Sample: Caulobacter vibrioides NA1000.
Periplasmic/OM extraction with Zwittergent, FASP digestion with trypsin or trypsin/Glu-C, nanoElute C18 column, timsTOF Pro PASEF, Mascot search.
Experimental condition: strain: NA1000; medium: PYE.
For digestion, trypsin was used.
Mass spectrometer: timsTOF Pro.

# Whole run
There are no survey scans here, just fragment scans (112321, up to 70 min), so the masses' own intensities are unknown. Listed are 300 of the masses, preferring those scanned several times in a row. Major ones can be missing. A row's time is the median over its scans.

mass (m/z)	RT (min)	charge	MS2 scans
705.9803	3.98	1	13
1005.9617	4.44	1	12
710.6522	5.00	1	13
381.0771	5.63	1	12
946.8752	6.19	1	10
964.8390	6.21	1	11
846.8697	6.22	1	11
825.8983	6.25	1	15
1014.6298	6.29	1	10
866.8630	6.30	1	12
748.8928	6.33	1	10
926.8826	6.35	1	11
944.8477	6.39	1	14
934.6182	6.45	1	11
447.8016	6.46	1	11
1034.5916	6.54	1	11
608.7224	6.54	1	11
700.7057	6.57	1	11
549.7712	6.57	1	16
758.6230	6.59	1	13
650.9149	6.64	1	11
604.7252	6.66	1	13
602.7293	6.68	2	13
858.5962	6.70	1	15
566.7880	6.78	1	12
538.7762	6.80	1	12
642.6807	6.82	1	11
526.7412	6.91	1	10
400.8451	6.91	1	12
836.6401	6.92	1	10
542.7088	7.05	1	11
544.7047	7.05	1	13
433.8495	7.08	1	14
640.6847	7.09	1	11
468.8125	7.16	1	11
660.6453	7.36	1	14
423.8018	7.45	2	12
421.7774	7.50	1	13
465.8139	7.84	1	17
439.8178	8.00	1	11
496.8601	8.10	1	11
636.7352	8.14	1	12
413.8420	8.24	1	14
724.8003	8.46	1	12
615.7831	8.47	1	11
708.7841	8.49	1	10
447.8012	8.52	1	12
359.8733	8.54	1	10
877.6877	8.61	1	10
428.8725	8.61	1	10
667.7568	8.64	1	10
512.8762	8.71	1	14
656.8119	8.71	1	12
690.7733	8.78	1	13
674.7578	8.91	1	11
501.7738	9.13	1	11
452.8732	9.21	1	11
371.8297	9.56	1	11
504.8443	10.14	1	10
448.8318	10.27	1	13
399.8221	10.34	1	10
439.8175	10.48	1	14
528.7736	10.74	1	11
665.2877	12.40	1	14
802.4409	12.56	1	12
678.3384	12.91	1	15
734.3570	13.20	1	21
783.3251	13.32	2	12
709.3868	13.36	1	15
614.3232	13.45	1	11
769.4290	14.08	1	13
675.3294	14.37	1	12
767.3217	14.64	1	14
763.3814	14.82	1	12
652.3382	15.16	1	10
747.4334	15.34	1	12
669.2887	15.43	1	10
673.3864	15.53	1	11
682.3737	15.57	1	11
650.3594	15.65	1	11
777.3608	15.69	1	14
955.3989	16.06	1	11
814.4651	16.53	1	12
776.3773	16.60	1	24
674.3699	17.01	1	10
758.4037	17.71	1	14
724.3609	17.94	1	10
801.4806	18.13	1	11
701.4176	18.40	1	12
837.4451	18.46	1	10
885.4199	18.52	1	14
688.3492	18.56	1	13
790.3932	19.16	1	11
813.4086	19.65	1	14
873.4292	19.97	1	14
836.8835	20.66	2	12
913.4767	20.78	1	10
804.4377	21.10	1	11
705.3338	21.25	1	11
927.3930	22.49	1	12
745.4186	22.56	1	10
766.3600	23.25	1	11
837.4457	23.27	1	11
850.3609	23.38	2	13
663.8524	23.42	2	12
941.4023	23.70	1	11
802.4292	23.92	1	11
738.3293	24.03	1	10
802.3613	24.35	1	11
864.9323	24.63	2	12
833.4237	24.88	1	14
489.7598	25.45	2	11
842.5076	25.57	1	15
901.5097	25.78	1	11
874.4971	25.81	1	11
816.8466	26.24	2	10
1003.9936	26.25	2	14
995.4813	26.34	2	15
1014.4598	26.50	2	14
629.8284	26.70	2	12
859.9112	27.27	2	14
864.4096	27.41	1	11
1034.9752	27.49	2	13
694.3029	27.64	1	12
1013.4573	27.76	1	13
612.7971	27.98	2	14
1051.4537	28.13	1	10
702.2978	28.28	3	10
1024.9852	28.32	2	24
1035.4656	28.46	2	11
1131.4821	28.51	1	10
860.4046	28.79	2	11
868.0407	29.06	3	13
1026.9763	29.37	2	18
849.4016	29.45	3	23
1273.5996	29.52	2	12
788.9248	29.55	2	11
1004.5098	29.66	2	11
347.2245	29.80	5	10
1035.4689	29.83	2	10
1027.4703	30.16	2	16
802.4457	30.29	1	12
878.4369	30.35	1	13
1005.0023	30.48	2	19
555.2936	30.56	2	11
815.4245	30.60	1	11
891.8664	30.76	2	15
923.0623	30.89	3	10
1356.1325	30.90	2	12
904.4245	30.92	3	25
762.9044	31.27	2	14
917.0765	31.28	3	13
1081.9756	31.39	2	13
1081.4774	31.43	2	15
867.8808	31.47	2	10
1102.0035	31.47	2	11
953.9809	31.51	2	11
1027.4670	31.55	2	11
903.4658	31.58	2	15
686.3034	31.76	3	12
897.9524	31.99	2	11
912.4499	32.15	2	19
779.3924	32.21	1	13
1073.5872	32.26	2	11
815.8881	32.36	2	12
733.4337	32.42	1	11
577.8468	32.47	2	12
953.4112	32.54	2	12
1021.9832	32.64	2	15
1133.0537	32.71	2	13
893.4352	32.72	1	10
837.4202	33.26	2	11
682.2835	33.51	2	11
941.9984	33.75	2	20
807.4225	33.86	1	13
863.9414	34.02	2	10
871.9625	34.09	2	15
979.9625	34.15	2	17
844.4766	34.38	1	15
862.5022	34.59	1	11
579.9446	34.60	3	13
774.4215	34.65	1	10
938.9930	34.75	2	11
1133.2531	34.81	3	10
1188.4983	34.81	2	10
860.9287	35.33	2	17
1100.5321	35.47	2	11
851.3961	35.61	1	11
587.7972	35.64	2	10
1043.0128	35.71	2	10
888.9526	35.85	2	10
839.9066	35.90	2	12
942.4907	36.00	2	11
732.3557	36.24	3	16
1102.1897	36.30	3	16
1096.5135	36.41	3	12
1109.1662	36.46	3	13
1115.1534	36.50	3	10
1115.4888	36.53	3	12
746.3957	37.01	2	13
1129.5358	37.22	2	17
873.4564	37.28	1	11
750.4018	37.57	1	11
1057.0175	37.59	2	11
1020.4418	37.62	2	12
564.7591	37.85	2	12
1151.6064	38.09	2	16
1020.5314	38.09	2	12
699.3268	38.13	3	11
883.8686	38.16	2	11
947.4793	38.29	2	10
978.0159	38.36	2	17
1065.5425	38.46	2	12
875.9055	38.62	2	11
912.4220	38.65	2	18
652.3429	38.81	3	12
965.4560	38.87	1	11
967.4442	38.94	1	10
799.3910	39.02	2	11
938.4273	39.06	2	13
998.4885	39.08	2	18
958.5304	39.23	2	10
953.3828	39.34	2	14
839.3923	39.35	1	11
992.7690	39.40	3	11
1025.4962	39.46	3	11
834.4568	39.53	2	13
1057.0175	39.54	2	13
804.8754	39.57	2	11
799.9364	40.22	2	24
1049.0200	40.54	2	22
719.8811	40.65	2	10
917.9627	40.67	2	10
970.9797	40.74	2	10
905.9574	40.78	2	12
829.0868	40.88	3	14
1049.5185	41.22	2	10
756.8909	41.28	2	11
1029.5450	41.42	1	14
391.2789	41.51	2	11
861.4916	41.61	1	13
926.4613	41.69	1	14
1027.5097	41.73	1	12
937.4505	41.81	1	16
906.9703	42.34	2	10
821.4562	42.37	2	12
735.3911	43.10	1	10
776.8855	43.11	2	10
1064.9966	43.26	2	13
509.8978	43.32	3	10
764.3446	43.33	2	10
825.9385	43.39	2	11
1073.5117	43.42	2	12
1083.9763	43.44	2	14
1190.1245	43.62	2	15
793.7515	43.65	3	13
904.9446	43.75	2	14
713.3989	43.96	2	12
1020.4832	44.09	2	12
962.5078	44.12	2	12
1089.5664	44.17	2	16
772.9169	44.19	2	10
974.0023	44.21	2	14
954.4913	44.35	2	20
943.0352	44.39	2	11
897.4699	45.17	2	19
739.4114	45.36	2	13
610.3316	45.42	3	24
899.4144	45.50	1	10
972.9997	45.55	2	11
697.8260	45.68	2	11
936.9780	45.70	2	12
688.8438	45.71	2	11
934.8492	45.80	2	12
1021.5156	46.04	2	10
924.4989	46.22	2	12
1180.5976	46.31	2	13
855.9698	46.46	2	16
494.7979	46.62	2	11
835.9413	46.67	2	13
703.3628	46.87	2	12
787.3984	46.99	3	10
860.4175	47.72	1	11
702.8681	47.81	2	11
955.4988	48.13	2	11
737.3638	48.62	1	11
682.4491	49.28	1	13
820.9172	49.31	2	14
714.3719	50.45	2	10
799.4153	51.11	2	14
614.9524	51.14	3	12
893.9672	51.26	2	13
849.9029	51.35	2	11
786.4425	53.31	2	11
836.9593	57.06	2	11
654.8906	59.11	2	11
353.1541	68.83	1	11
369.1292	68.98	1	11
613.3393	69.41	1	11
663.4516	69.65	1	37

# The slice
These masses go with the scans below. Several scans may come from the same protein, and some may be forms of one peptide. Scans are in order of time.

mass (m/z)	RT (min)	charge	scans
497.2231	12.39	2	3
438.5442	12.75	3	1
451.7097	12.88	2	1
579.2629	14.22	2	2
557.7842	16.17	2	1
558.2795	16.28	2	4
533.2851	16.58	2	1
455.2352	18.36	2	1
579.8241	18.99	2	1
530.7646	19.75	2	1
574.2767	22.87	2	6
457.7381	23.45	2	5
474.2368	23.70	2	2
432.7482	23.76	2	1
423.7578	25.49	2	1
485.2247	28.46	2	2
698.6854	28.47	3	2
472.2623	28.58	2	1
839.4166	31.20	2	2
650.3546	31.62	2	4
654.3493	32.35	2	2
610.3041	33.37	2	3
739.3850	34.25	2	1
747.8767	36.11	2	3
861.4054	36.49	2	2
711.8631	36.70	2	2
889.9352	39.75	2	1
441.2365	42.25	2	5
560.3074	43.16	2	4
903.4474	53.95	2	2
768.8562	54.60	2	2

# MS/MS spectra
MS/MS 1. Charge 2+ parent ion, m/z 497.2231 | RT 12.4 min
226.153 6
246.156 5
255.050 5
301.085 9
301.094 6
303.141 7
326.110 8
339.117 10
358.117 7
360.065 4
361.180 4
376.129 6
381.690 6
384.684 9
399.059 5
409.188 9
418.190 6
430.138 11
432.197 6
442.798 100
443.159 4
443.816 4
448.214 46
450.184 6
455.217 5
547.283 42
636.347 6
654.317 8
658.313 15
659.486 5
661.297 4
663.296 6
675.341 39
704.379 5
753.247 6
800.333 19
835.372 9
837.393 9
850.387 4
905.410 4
Candidate: ASC[Carbamidomethyl]QVSDAR
Certainty: 99%
Matched peaks: 246.156: y2 | 361.180: y3 | 448.214: y4 | 547.283: y5 | 675.341: y6 | 835.372: y7 | 418.190: y7++ | 658.313: y6-NH3 | 409.188: y7-H2O++ | 301.094: b3-H2O | 430.138: b4-NH3 | 358.117: int SC[Carbamidomethyl]Q-H2O | 376.129: int SC[Carbamidomethyl]Q

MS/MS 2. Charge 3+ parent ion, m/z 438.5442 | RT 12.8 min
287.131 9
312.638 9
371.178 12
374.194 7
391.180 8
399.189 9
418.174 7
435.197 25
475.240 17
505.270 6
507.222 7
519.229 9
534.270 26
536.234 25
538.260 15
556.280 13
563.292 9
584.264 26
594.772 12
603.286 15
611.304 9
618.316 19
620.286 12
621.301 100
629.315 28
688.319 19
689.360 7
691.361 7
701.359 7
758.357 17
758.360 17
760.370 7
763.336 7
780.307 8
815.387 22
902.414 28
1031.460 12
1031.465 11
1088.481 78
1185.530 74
Candidate: KPGESGHSVMER
Certainty: 99%
Matched peaks: 435.197: y3 | 534.270: y4 | 621.301: y5 | 758.360: y6 | 815.387: y7 | 902.414: y8 | 1031.460: y9 | 1088.481: y10 | 1185.530: y11 | 556.280: b6 | 287.131: y2-NH3 | 418.174: y3-NH3 | 603.286: y5-H2O | 399.189: y7-H2O++ | 507.222: y9-H2O++ | 536.234: y10-NH3++ | 584.264: y11-H2O++ | 538.260: b6-H2O | 763.336: b8-NH3

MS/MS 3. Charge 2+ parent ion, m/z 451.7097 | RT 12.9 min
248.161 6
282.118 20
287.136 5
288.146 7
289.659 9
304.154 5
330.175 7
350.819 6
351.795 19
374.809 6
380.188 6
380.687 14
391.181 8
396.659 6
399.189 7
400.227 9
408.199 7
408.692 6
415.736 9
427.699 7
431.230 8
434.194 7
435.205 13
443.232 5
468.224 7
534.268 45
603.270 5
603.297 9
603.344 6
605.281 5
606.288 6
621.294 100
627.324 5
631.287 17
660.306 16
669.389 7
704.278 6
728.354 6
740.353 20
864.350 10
Compared with scan 2, this peptide measures about 411.21 Da lighter. Shared peaks include scan 2's y3, y4 and y5.
Candidate: SGHSVMER
Certainty: 95%
Matched peaks: 435.205: y3 | 534.268: y4 | 621.294: y5 | 408.199: y7++ | 282.118: b3 | 468.224: b5 | 287.136: y2-NH3 | 603.297: y5-H2O | 740.353: y6-H2O | 399.189: y7-H2O++

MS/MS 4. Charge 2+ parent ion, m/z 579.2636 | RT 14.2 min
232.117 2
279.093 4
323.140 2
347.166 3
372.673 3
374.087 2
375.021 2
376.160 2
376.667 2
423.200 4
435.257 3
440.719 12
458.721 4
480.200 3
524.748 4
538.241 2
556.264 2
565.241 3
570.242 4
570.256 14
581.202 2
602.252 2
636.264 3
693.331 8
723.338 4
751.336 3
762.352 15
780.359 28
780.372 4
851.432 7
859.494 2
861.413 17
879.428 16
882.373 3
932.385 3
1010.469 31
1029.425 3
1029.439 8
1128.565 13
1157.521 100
Compared with scan 2, the neutral mass is about 156.10 Da lighter. Moved by the same mass: that scan's y6 to 602.252 (y5 here), y10 to 932.385 (y9 here), y11 to 1029.425 (y10 here).
Candidate: KPGESGHSVME
Certainty: 99%
Matched peaks: 602.252: y5 | 932.385: y9 | 1029.425: y10 | 556.264: b6 | 693.331: b7 | 347.166: b7++ | 780.359: b8 | 879.428: b9 | 1010.469: b10 | 762.352: b8-H2O | 861.413: b9-H2O | 851.432: a9 | 570.256: prec-H2O++ | 1157.521: prec

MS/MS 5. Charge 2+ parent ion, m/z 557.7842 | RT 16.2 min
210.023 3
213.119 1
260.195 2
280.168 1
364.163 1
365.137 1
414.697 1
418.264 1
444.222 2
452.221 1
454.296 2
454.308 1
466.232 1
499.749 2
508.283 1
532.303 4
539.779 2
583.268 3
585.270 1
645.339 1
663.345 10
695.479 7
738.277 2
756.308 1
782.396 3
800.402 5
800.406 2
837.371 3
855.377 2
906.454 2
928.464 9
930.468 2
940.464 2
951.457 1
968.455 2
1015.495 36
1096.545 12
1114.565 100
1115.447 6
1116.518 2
Candidate: VSGAHMNGTLK
Certainty: 99%
Matched peaks: 260.195: y2 | 418.264: y4 | 532.303: y5 | 663.345: y6 | 800.406: y7 | 928.464: y9 | 1015.495: y10 | 452.221: b5 | 583.268: b6 | 855.377: b9 | 968.455: b10 | 645.339: y6-H2O | 782.396: y7-H2O | 837.371: b9-H2O | 940.464: a10 | 1114.565: prec

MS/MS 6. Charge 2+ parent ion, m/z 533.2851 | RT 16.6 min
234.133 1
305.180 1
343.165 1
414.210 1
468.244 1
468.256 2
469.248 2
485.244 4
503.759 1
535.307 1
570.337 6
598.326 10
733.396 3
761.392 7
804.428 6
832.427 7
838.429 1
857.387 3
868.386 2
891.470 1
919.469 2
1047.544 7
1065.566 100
Candidate: RADAALYASK
Certainty: 99%
Matched peaks: 305.180: y3 | 468.244: y4 | 838.429: y8 | 414.210: b4 | 485.244: b5 | 598.326: b6 | 761.392: b7 | 832.427: b8 | 919.469: b9 | 570.337: a6 | 733.396: a7 | 891.470: a9 | 1065.566: prec

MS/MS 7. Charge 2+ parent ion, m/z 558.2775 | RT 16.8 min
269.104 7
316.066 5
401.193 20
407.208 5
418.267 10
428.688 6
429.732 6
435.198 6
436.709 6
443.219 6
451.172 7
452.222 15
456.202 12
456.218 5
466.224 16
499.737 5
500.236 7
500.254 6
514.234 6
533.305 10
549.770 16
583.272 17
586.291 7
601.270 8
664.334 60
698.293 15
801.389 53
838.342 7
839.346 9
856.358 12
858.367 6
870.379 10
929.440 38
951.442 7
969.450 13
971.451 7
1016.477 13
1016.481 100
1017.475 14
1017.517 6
Against scan 5, the neutral mass is about 0.99 Da heavier. The peaks in common include scan 5's b5, b6 and y4. Moved by the same mass: that scan's b9 to 856.358, b10 to 969.450, y6 to 664.334, y7 to 801.389, y9 to 929.440.
Candidate: VSGAHMN[Deamidated]GTLK
Certainty: 99%
Matched peaks: 418.267: y4 | 664.334: y6 | 801.389: y7 | 401.193: y7++ | 929.440: y9 | 1016.481: y10 | 452.222: b5 | 583.272: b6 | 698.293: b7 | 856.358: b9 | 428.688: b9++ | 969.450: b10 | 456.218: y9-H2O++ | 499.737: y10-H2O++ | 500.236: y10-NH3++ | 838.342: b9-H2O | 839.346: b9-NH3 | 951.442: b10-H2O | 549.770: prec-NH3++ | 269.104: int HM

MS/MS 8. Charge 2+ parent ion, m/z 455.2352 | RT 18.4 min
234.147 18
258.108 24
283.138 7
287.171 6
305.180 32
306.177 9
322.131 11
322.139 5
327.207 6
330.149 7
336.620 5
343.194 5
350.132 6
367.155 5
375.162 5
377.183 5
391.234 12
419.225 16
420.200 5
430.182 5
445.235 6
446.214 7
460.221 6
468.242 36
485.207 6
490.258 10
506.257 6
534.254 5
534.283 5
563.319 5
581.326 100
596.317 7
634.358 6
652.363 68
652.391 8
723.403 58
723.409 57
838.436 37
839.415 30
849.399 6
Against scan 6, this peptide measures about 156.10 Da lighter. Recurring here: scan 6's y3, y4 and y8. Moved by the same mass: scan 6's b4 to 258.108 (b3 here).
Candidate: ADAALYASK
Certainty: 99%
Matched peaks: 234.147: y2 | 305.180: y3 | 468.242: y4 | 581.326: y5 | 652.363: y6 | 723.403: y7 | 838.436: y8 | 258.108: b3 | 287.171: y3-H2O | 563.319: y5-H2O | 634.358: y6-H2O | 322.139: int YAS | 419.225: int AALY

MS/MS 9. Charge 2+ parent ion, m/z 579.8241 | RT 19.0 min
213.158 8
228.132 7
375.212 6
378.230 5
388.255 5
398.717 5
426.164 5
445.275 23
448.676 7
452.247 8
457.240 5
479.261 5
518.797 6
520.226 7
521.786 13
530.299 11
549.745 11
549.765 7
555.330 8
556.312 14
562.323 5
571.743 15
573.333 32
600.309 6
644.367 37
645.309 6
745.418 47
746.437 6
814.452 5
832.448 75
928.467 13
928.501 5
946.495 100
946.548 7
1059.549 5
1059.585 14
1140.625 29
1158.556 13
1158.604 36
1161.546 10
Candidate: VLNSTAQGQLK
Certainty: 99%
Matched peaks: 388.255: y3 | 445.275: y4 | 573.333: y5 | 644.367: y6 | 745.418: y7 | 832.448: y8 | 946.495: y9 | 1059.585: y10 | 530.299: y10++ | 213.158: b2 | 556.312: y5-NH3 | 521.786: y10-NH3++ | 228.132: int LN

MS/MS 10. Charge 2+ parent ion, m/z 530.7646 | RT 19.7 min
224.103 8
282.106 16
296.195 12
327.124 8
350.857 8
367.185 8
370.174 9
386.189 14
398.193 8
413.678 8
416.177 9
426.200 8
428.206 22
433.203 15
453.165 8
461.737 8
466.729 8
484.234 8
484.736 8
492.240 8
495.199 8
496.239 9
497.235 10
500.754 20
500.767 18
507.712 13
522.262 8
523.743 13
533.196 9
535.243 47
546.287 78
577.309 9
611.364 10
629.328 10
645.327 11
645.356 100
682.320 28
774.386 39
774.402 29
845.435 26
Candidate: GASAEVIEER
Certainty: 99%
Matched peaks: 433.203: y3 | 546.287: y4 | 645.356: y5 | 774.402: y6 | 845.435: y7 | 416.177: b5 | 497.235: b6-H2O

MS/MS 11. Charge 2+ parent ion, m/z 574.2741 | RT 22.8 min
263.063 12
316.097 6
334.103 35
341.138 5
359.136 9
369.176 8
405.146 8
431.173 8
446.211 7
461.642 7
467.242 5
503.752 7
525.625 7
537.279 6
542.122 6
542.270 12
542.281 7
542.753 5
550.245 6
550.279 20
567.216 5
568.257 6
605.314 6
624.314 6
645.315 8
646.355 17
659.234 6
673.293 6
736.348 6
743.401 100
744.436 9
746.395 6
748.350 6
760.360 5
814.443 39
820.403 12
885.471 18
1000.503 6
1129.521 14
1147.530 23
Candidate: M[Oxidation]DAAPGVDLSR
Certainty: 99%
Matched peaks: 646.355: y6 | 743.401: y7 | 814.443: y8 | 885.471: y9 | 1000.503: y10 | 334.103: b3 | 405.146: b4 | 316.097: b3-H2O | 542.270: prec-CH4SO++ | 369.176: int PGVD

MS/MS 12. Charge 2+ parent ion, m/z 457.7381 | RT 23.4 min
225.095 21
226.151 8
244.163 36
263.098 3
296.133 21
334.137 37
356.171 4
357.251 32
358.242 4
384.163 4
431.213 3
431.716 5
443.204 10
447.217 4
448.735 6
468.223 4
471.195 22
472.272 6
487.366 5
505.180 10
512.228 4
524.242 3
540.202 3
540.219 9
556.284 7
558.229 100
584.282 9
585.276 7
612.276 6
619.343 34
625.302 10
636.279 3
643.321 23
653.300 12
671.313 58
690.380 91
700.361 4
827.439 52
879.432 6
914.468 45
Candidate: SHAFDLPK
Certainty: 99%
Matched peaks: 244.163: y2 | 357.251: y3 | 472.272: y4 | 619.343: y5 | 690.380: y6 | 827.439: y7 | 225.095: b2 | 296.133: b3 | 443.204: b4 | 558.229: b5 | 671.313: b6 | 540.219: b5-H2O | 653.300: b6-H2O | 643.321: a6 | 448.735: prec-H2O++ | 914.468: prec | 334.137: int AFD | 356.171: int HAF | 471.195: int HAFD

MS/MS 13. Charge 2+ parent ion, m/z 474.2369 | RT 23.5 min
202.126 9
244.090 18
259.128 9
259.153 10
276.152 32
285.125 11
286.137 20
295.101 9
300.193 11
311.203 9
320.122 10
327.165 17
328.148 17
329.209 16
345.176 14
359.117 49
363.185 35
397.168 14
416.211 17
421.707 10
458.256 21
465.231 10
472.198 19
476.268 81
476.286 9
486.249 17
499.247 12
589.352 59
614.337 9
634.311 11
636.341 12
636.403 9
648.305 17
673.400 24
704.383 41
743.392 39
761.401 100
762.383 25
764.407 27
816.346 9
Candidate: DAGDILSKE
Certainty: 75%
Runners-up: DAGDLLSKE, probability 25%
These differ only by I and L, which have the same mass.
Matched peaks for the leading candidate: 276.152: y2 | 363.185: y3 | 476.268: y4 | 589.352: y5 | 704.383: y6 | 761.401: y7 | 244.090: b3 | 359.117: b4 | 472.198: b5 | 259.128: y2-NH3 | 345.176: y3-H2O | 458.256: y4-H2O | 743.392: y7-H2O | 465.231: prec-H2O++ | 286.137: int GDI

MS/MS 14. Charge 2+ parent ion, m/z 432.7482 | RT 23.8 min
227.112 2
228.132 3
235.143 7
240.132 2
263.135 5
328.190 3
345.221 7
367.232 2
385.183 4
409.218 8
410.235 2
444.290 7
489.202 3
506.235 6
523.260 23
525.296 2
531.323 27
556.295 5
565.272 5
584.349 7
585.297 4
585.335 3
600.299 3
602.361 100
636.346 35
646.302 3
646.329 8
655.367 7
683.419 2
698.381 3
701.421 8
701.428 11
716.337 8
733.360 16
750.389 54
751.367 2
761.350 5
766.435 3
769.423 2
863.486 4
Candidate: YVASVIGR
Certainty: 99%
Matched peaks: 345.221: y3 | 444.290: y4 | 531.323: y5 | 602.361: y6 | 701.428: y7 | 263.135: b2 | 584.349: y6-H2O | 585.335: y6-NH3 | 683.419: y7-H2O | 235.143: a2
Looks chimeric with: INLNYAR (2+), giving 228.132: b2 | 409.218: y3 | 523.260: y4 | 636.346: y5 | 750.389: y6

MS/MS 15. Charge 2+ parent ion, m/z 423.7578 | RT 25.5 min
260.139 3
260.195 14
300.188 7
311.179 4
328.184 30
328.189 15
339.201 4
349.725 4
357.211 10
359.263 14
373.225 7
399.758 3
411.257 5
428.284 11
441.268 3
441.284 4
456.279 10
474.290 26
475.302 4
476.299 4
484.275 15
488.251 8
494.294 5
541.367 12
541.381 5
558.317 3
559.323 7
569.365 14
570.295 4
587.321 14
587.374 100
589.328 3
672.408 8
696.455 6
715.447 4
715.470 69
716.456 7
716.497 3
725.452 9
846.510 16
Candidate: MKLDVIK
Certainty: 99%
Matched peaks: 260.195: y2 | 359.263: y3 | 474.290: y4 | 587.374: y5 | 715.470: y6 | 260.139: b2 | 373.225: b3 | 488.251: b4 | 587.321: b5 | 456.279: y4-H2O | 569.365: y5-H2O | 349.725: y6-NH3++ | 570.295: b5-NH3 | 559.323: a5 | 846.510: prec | 328.184: int LDV | 357.211: int KLD | 441.268: int LDVI

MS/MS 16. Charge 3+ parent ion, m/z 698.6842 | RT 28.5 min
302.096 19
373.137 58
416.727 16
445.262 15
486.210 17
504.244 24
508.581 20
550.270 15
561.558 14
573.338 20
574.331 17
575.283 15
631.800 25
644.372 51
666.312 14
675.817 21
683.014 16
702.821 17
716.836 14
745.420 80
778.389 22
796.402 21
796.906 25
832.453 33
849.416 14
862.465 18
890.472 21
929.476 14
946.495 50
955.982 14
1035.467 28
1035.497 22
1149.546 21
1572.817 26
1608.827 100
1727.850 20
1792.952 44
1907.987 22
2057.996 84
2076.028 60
Compared with scan 9, the neutral mass is about 935.40 Da heavier. The peaks in common include scan 9's y5, y6, y7, y8 and y9.
Candidate: ADDAIPHTDVLNSTAQGQLK
Certainty: 99%
Matched peaks: 573.338: y5 | 644.372: y6 | 745.420: y7 | 832.453: y8 | 416.727: y8++ | 946.495: y9 | 1608.827: y15 | 1792.952: y17 | 1907.987: y18 | 302.096: b3 | 373.137: b4 | 486.210: b5 | 1035.467: b10 | 631.800: b12++ | 929.476: y9-NH3 | 796.402: y15-NH3++ | 666.312: b13-H2O++ | 716.836: b14-H2O++ | 796.906: y15-NH3++ M+1

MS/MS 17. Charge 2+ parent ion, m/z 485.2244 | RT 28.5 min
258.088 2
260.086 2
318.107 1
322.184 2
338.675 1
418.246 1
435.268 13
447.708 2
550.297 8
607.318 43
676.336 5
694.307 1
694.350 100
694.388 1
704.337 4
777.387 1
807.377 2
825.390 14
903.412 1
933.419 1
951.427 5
Candidate: GMSGLDAYR
Certainty: 40%
Runners-up: GSMGLDAYR, probability 20%
The order of two neighbouring residues is in doubt.
Matched peaks for the leading candidate: 694.350: y6 | 676.336: y6-H2O | 338.675: y6-H2O++ | 447.708: y8-H2O++ | 258.088: b3-H2O

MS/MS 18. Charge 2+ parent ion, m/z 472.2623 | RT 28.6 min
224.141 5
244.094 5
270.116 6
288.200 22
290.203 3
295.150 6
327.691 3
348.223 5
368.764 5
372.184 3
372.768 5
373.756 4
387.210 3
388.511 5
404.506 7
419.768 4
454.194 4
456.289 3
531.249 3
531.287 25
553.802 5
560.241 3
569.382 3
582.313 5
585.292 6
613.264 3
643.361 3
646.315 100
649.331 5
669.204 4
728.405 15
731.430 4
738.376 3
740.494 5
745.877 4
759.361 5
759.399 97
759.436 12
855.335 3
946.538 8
Candidate: AILDGADLR
Certainty: 98%
Matched peaks: 288.200: y2 | 531.287: y5 | 646.315: y6 | 759.399: y7 | 244.094: int DGA

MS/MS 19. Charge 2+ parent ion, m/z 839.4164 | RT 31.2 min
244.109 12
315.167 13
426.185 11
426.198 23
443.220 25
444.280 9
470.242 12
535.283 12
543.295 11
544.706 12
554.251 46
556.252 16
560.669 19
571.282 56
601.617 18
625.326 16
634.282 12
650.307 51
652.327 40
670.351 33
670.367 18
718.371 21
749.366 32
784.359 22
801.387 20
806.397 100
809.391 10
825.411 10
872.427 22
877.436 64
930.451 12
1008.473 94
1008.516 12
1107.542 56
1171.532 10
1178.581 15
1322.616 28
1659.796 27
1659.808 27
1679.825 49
Candidate: GANLSGAVMAGVDTSTAR
Certainty: 99%
Matched peaks: 535.283: y5 | 650.307: y6 | 806.397: y8 | 877.436: y9 | 1008.473: y10 | 1107.542: y11 | 1178.581: y12 | 443.220: b5 | 571.282: b7 | 670.351: b8 | 801.387: b9 | 872.427: b10 | 426.198: b5-NH3 | 554.251: b7-NH3 | 784.359: b9-NH3 | 315.167: int NLS

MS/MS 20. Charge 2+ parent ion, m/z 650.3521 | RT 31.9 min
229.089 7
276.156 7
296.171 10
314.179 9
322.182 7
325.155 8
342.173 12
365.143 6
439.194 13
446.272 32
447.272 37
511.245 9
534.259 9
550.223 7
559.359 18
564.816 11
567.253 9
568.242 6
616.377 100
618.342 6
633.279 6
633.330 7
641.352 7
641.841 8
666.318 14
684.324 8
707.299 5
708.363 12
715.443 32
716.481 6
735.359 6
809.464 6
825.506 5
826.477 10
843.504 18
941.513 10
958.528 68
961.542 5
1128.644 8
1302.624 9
Candidate: GNGIDQVGIGLTR
Certainty: 99%
Matched peaks: 446.272: y4 | 559.359: y5 | 616.377: y6 | 715.443: y7 | 843.504: y8 | 958.528: y9 | 1128.644: y11 | 564.816: y11++ | 229.089: b3 | 342.173: b4 | 684.324: b7 | 825.506: y8-H2O | 826.477: y8-NH3 | 941.513: y9-NH3 | 325.155: b4-NH3 | 439.194: b5-H2O | 567.253: b6-H2O | 568.242: b6-NH3 | 666.318: b7-H2O | 314.179: a4 | 641.352: prec-H2O++ | 641.841: prec-NH3++

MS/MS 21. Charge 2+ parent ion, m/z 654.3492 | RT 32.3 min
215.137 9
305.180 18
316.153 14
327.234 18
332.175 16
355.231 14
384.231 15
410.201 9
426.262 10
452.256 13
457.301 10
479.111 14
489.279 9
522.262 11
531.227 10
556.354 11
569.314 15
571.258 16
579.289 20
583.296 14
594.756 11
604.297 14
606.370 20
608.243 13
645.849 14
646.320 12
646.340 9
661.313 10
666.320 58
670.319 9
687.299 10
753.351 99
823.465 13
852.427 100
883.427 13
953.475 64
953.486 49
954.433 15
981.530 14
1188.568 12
Candidate: LGAITVSSGFAER
Certainty: 99%
Matched peaks: 522.262: y4 | 579.289: y5 | 666.320: y6 | 753.351: y7 | 852.427: y8 | 953.475: y9 | 355.231: b4 | 645.849: prec-NH3++ | 215.137: int IT

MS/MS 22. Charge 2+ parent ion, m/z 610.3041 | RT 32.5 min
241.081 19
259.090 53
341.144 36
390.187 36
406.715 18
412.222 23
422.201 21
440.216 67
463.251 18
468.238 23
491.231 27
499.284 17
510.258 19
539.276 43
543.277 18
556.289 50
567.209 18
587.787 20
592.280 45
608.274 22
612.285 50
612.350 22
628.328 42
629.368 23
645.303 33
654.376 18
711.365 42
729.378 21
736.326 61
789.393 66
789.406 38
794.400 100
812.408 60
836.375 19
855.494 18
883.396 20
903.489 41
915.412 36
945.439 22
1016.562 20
Candidate: EAASVVATTLEE
Certainty: 90%
Matched peaks: 390.187: y3 | 491.231: y4 | 592.280: y5 | 628.328: b7 | 729.378: b8 | 259.090: y2-H2O | 645.303: y6-H2O | 341.144: b4-H2O | 440.216: b5-H2O | 539.276: b6-H2O | 711.365: b8-H2O | 812.408: b9-H2O

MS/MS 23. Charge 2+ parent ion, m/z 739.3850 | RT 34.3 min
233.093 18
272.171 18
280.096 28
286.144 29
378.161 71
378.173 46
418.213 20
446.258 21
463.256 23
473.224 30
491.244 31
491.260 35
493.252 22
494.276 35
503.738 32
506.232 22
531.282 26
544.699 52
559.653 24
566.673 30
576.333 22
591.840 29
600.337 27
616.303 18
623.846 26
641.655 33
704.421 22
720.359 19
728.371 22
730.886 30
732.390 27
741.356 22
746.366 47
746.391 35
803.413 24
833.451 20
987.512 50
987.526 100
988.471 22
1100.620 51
Candidate: YDVILQTNLDQR
Certainty: 99%
Matched peaks: 418.213: y3 | 531.282: y4 | 746.391: y6 | 987.526: y8 | 1100.620: y9 | 600.337: y10++ | 378.161: b3 | 491.244: b4 | 732.390: b6 | 833.451: b7 | 728.371: y6-H2O | 463.256: a4 | 730.886: prec-NH3++

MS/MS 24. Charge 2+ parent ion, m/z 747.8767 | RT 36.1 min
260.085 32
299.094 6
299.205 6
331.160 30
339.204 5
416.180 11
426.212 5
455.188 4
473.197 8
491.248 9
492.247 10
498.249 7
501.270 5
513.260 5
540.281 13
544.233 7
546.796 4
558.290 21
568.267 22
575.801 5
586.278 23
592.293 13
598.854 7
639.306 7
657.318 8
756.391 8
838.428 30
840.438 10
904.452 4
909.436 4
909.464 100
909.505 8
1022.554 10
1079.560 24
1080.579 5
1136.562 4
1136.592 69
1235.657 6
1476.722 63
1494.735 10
Candidate: GSDVGGIAVFTATDGK
Certainty: 99%
Matched peaks: 491.248: y5 | 592.293: y6 | 838.428: y8 | 909.464: y9 | 1022.554: y10 | 1079.560: y11 | 540.281: y11++ | 1136.592: y12 | 1235.657: y13 | 260.085: b3 | 416.180: b5 | 473.197: b6 | 586.278: b7 | 657.318: b8 | 756.391: b9 | 455.188: b6-H2O | 568.267: b7-H2O | 639.306: b8-H2O | 558.290: a7 | 1494.735: prec

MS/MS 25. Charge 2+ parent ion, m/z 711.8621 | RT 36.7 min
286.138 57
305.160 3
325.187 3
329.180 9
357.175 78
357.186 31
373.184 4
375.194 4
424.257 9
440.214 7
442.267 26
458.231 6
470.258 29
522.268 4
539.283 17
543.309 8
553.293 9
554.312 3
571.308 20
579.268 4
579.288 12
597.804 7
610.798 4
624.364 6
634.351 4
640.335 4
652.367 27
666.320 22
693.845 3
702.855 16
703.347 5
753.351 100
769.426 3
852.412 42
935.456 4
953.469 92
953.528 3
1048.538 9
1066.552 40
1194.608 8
Relative to scan 21, this peptide measures about 115.03 Da heavier. Shared peaks include that scan's y4, y5, y6, y7, y8 and y9. Shifted by that mass: that scan's b4 to 470.258 (b5 here).
Candidate: DLGAITVSSGFAER
Certainty: 99%
Matched peaks: 375.194: y3 | 522.268: y4 | 579.288: y5 | 666.320: y6 | 753.351: y7 | 852.412: y8 | 953.469: y9 | 1066.552: y10 | 1194.608: y12 | 597.804: y12++ | 286.138: b3 | 357.175: b4 | 470.258: b5 | 571.308: b6 | 1048.538: b11 | 357.186: y3-H2O | 935.456: y9-H2O | 553.293: b6-H2O | 652.367: b7-H2O | 329.180: a4 | 442.267: a5 | 543.309: a6 | 702.855: prec-H2O++ | 703.347: prec-NH3++

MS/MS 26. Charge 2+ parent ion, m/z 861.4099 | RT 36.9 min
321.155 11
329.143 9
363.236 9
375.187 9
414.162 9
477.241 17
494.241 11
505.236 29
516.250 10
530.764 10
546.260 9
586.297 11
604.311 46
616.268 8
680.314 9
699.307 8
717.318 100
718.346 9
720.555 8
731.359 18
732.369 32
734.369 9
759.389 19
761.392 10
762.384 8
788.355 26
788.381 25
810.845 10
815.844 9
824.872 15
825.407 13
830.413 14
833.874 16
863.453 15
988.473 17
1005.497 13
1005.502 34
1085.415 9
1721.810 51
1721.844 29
Candidate: GGAGYVVQTTAPMNIGGE
Certainty: 90%
Matched peaks: 375.187: y4 | 717.318: y7 | 788.355: y8 | 505.236: b6 | 604.311: b7 | 732.369: b8 | 1005.502: b11 | 699.307: y7-H2O | 586.297: b7-H2O | 988.473: b11-NH3 | 477.241: a6 | 1721.810: prec

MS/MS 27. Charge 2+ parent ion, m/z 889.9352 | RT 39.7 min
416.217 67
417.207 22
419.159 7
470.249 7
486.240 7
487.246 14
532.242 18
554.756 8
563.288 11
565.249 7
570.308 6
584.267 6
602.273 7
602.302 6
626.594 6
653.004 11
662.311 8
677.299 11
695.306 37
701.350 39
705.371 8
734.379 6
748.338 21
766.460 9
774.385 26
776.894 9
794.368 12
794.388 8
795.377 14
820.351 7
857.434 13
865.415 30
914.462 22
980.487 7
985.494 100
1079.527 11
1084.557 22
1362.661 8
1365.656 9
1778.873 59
Candidate: TMLADYVAGGVVDAPDGK
Certainty: 99%
Matched peaks: 416.217: y4 | 487.246: y5 | 602.273: y6 | 701.350: y7 | 857.434: y9 | 914.462: y10 | 985.494: y11 | 1084.557: y12 | 1362.661: y14 | 532.242: b5 | 695.306: b6 | 794.368: b7 | 865.415: b8 | 584.267: y6-H2O | 677.299: b6-H2O

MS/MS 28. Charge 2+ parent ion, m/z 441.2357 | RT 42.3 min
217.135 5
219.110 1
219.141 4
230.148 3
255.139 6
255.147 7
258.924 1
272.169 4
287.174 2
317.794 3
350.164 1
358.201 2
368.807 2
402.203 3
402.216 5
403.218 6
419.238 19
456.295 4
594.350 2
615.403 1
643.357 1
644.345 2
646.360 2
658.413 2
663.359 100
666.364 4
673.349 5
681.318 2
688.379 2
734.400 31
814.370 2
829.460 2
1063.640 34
Candidate: FAMIFPR
Certainty: 95%
Matched peaks: 272.169: y2 | 419.238: y3 | 663.359: y5 | 734.400: y6 | 219.110: b2 | 255.147: y2-NH3 | 402.216: y3-NH3

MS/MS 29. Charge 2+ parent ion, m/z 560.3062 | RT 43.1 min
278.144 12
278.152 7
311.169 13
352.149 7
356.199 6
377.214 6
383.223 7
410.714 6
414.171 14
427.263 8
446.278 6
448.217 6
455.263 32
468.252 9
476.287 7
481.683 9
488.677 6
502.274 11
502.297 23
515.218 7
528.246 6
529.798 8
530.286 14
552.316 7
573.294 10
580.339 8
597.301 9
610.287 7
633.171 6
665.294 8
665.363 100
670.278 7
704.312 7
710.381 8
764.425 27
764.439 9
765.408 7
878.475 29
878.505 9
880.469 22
Candidate: AGLNVYDVLR
Certainty: 70%
Matched peaks: 502.297: y4 | 665.363: y5 | 764.425: y6 | 878.475: y7 | 356.199: b4 | 455.263: b5

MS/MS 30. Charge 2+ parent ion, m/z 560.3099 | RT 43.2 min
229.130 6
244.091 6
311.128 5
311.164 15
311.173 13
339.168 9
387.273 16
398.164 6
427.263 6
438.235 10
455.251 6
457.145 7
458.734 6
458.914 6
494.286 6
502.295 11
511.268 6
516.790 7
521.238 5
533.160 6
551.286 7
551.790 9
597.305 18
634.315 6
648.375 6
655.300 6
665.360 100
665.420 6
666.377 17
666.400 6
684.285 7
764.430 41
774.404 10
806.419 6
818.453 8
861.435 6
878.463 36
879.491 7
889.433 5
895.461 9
Candidate: AGLNVYDVLR
Certainty: 99%
Matched peaks: 387.273: y3 | 502.295: y4 | 665.360: y5 | 764.430: y6 | 878.463: y7 | 861.435: y7-NH3 | 339.168: b4-NH3 | 438.235: b5-NH3 | 551.790: prec-NH3++

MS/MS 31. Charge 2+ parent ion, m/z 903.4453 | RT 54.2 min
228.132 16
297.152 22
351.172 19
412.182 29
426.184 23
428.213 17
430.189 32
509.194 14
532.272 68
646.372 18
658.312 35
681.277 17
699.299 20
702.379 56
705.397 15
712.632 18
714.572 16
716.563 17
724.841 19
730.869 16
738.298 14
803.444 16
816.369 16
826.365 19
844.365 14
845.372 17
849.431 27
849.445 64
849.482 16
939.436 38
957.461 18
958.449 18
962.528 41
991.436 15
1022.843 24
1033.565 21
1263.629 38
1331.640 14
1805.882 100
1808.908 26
Candidate: AGSVDLDDAIFGIDEIR
Certainty: 98%
Matched peaks: 532.272: y4 | 702.379: y6 | 849.445: y7 | 962.528: y8 | 1033.565: y9 | 1263.629: y11 | 430.189: b5 | 658.312: b7 | 844.365: b9 | 957.461: b10 | 297.152: b4-H2O | 412.182: b5-H2O | 826.365: b9-H2O | 939.436: b10-H2O | 816.369: a9 | 1805.882: prec

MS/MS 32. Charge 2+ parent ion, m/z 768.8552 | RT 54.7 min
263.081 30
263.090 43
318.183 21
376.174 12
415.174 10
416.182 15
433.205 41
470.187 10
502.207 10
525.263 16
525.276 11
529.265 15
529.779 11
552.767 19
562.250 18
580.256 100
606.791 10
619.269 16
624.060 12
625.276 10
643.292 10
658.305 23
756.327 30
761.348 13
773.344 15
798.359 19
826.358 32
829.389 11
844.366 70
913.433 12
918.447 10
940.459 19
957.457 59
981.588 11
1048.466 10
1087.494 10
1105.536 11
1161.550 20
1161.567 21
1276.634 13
Compared with scan 31, the neutral mass is about 269.18 Da lighter. The peaks in common include that scan's b7, b9 and b10. Moved by the same mass: that scan's y4 to 263.090 (y2 here), y7 to 580.256 (y5 here).
Candidate: AGSVDLDDAIFGIDE
Certainty: 90%
Matched peaks: 263.090: y2 | 376.174: y3 | 580.256: y5 | 658.305: b7 | 773.344: b8 | 844.366: b9 | 957.457: b10 | 1161.550: b12 | 415.174: y4-H2O | 562.250: y5-H2O | 525.263: b6-H2O | 826.358: b9-H2O | 318.183: int IFG

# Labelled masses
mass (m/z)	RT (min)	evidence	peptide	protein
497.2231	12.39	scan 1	ASC[Carbamidomethyl]QVSDAR	Uncharacterized protein (A0A0H3C6R0)
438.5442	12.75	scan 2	KPGESGHSVMER	dgcB
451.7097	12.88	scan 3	SGHSVMER	dgcB
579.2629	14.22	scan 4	KPGESGHSVME	dgcB
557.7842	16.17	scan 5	VSGAHMNGTLK	Pentapeptide repeat protein (A0A0H3CBU5)
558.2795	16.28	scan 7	VSGAHMN[Deamidated]GTLK	Pentapeptide repeat protein (A0A0H3CBU5)
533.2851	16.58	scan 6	RADAALYASK	dgcB
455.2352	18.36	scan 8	ADAALYASK	dgcB
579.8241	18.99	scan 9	VLNSTAQGQLK	CCNA_03428
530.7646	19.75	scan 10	GASAEVIEER	acrB3
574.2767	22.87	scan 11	M[Oxidation]DAAPGVDLSR	KRT14 of Homo sapiens (or a close relative), a contaminant
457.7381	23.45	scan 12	SHAFDLPK	rplD
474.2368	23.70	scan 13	DAGDILSKE (I or L uncertain)	dgcB
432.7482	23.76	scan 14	YVASVIGR	dgcB
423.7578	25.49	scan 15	MKLDVIK	rplD
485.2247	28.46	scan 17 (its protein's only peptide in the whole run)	GMSGLDAYR (only a guess)	DUF1330 domain-containing protein (A0A0H3CCJ9), if the peptide is right (rests on one peptide)
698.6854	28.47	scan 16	ADDAIPHTDVLNSTAQGQLK	CCNA_03428
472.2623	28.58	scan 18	AILDGADLR	Pentapeptide repeat protein (A0A0H3CBU5)
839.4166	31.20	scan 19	GANLSGAVMAGVDTSTAR	Pentapeptide repeat protein (A0A0H3CBU5)
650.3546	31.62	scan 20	GNGIDQVGIGLTR	acrB3
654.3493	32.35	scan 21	LGAITVSSGFAER	dgcB
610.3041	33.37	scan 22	EAASVVATTLEE	dgcB
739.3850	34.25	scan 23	YDVILQTNLDQR	acrB3
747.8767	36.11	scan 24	GSDVGGIAVFTATDGK	Uncharacterized protein (A0A0H3C6R0)
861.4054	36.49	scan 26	GGAGYVVQTTAPMNIGGE	Uncharacterized protein (A0A0H3C6R0)
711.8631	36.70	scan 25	DLGAITVSSGFAER	dgcB
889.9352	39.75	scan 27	TMLADYVAGGVVDAPDGK	Alpha/beta hydrolase superfamily protein (A0A0H3C6M5)
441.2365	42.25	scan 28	FAMIFPR	dgcB
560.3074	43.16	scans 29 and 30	AGLNVYDVLR	rplD
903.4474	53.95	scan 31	AGSVDLDDAIFGIDEIR	rplD
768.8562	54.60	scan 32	AGSVDLDDAIFGIDE	rplD

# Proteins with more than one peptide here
- Scans 1, 24 and 26: 3 peptides of Uncharacterized protein (CCNA_00398, A0A0H3C6R0). These scans cover residues 168-185, 333-348 and 384-392 of its 452 residues.
- Scans 2, 3, 4, 6, 8, 13, 14, 21, 22, 25 and 28: 11 peptides of diguanylate cyclase (dgcB, A0A0H3CAN8). These scans cover residues 88-96, 240-247, 263-281 and 299-333 of its 353 residues.
- Scans 5, 7, 18 and 19: 3 peptides of Pentapeptide repeat protein (CCNA_02342, A0A0H3CBU5). These scans cover residues 208-236 and 382-390 of its 421 residues.
- Scans 9 and 16: 2 peptides of UPF0335 protein CCNA_03428 (CCNA_03428, B8H4R9). These scans cover residues 2-21 of its 89 residues.
- Scans 10, 20 and 23: 3 peptides of Cation/multidrug efflux pump, AcrB family (acrB3, A0A0H3C7I8). These scans cover residues 52-61, 275-287 and 756-767 of its 1047 residues.
- Scans 12, 15, 30, 31 and 32: 5 peptides of Large ribosomal subunit protein uL4 (rplD, B8H4D5). These scans cover residues 1-7, 13-29, 96-103 and 179-188 of its 212 residues. Scan 29 may belong here too.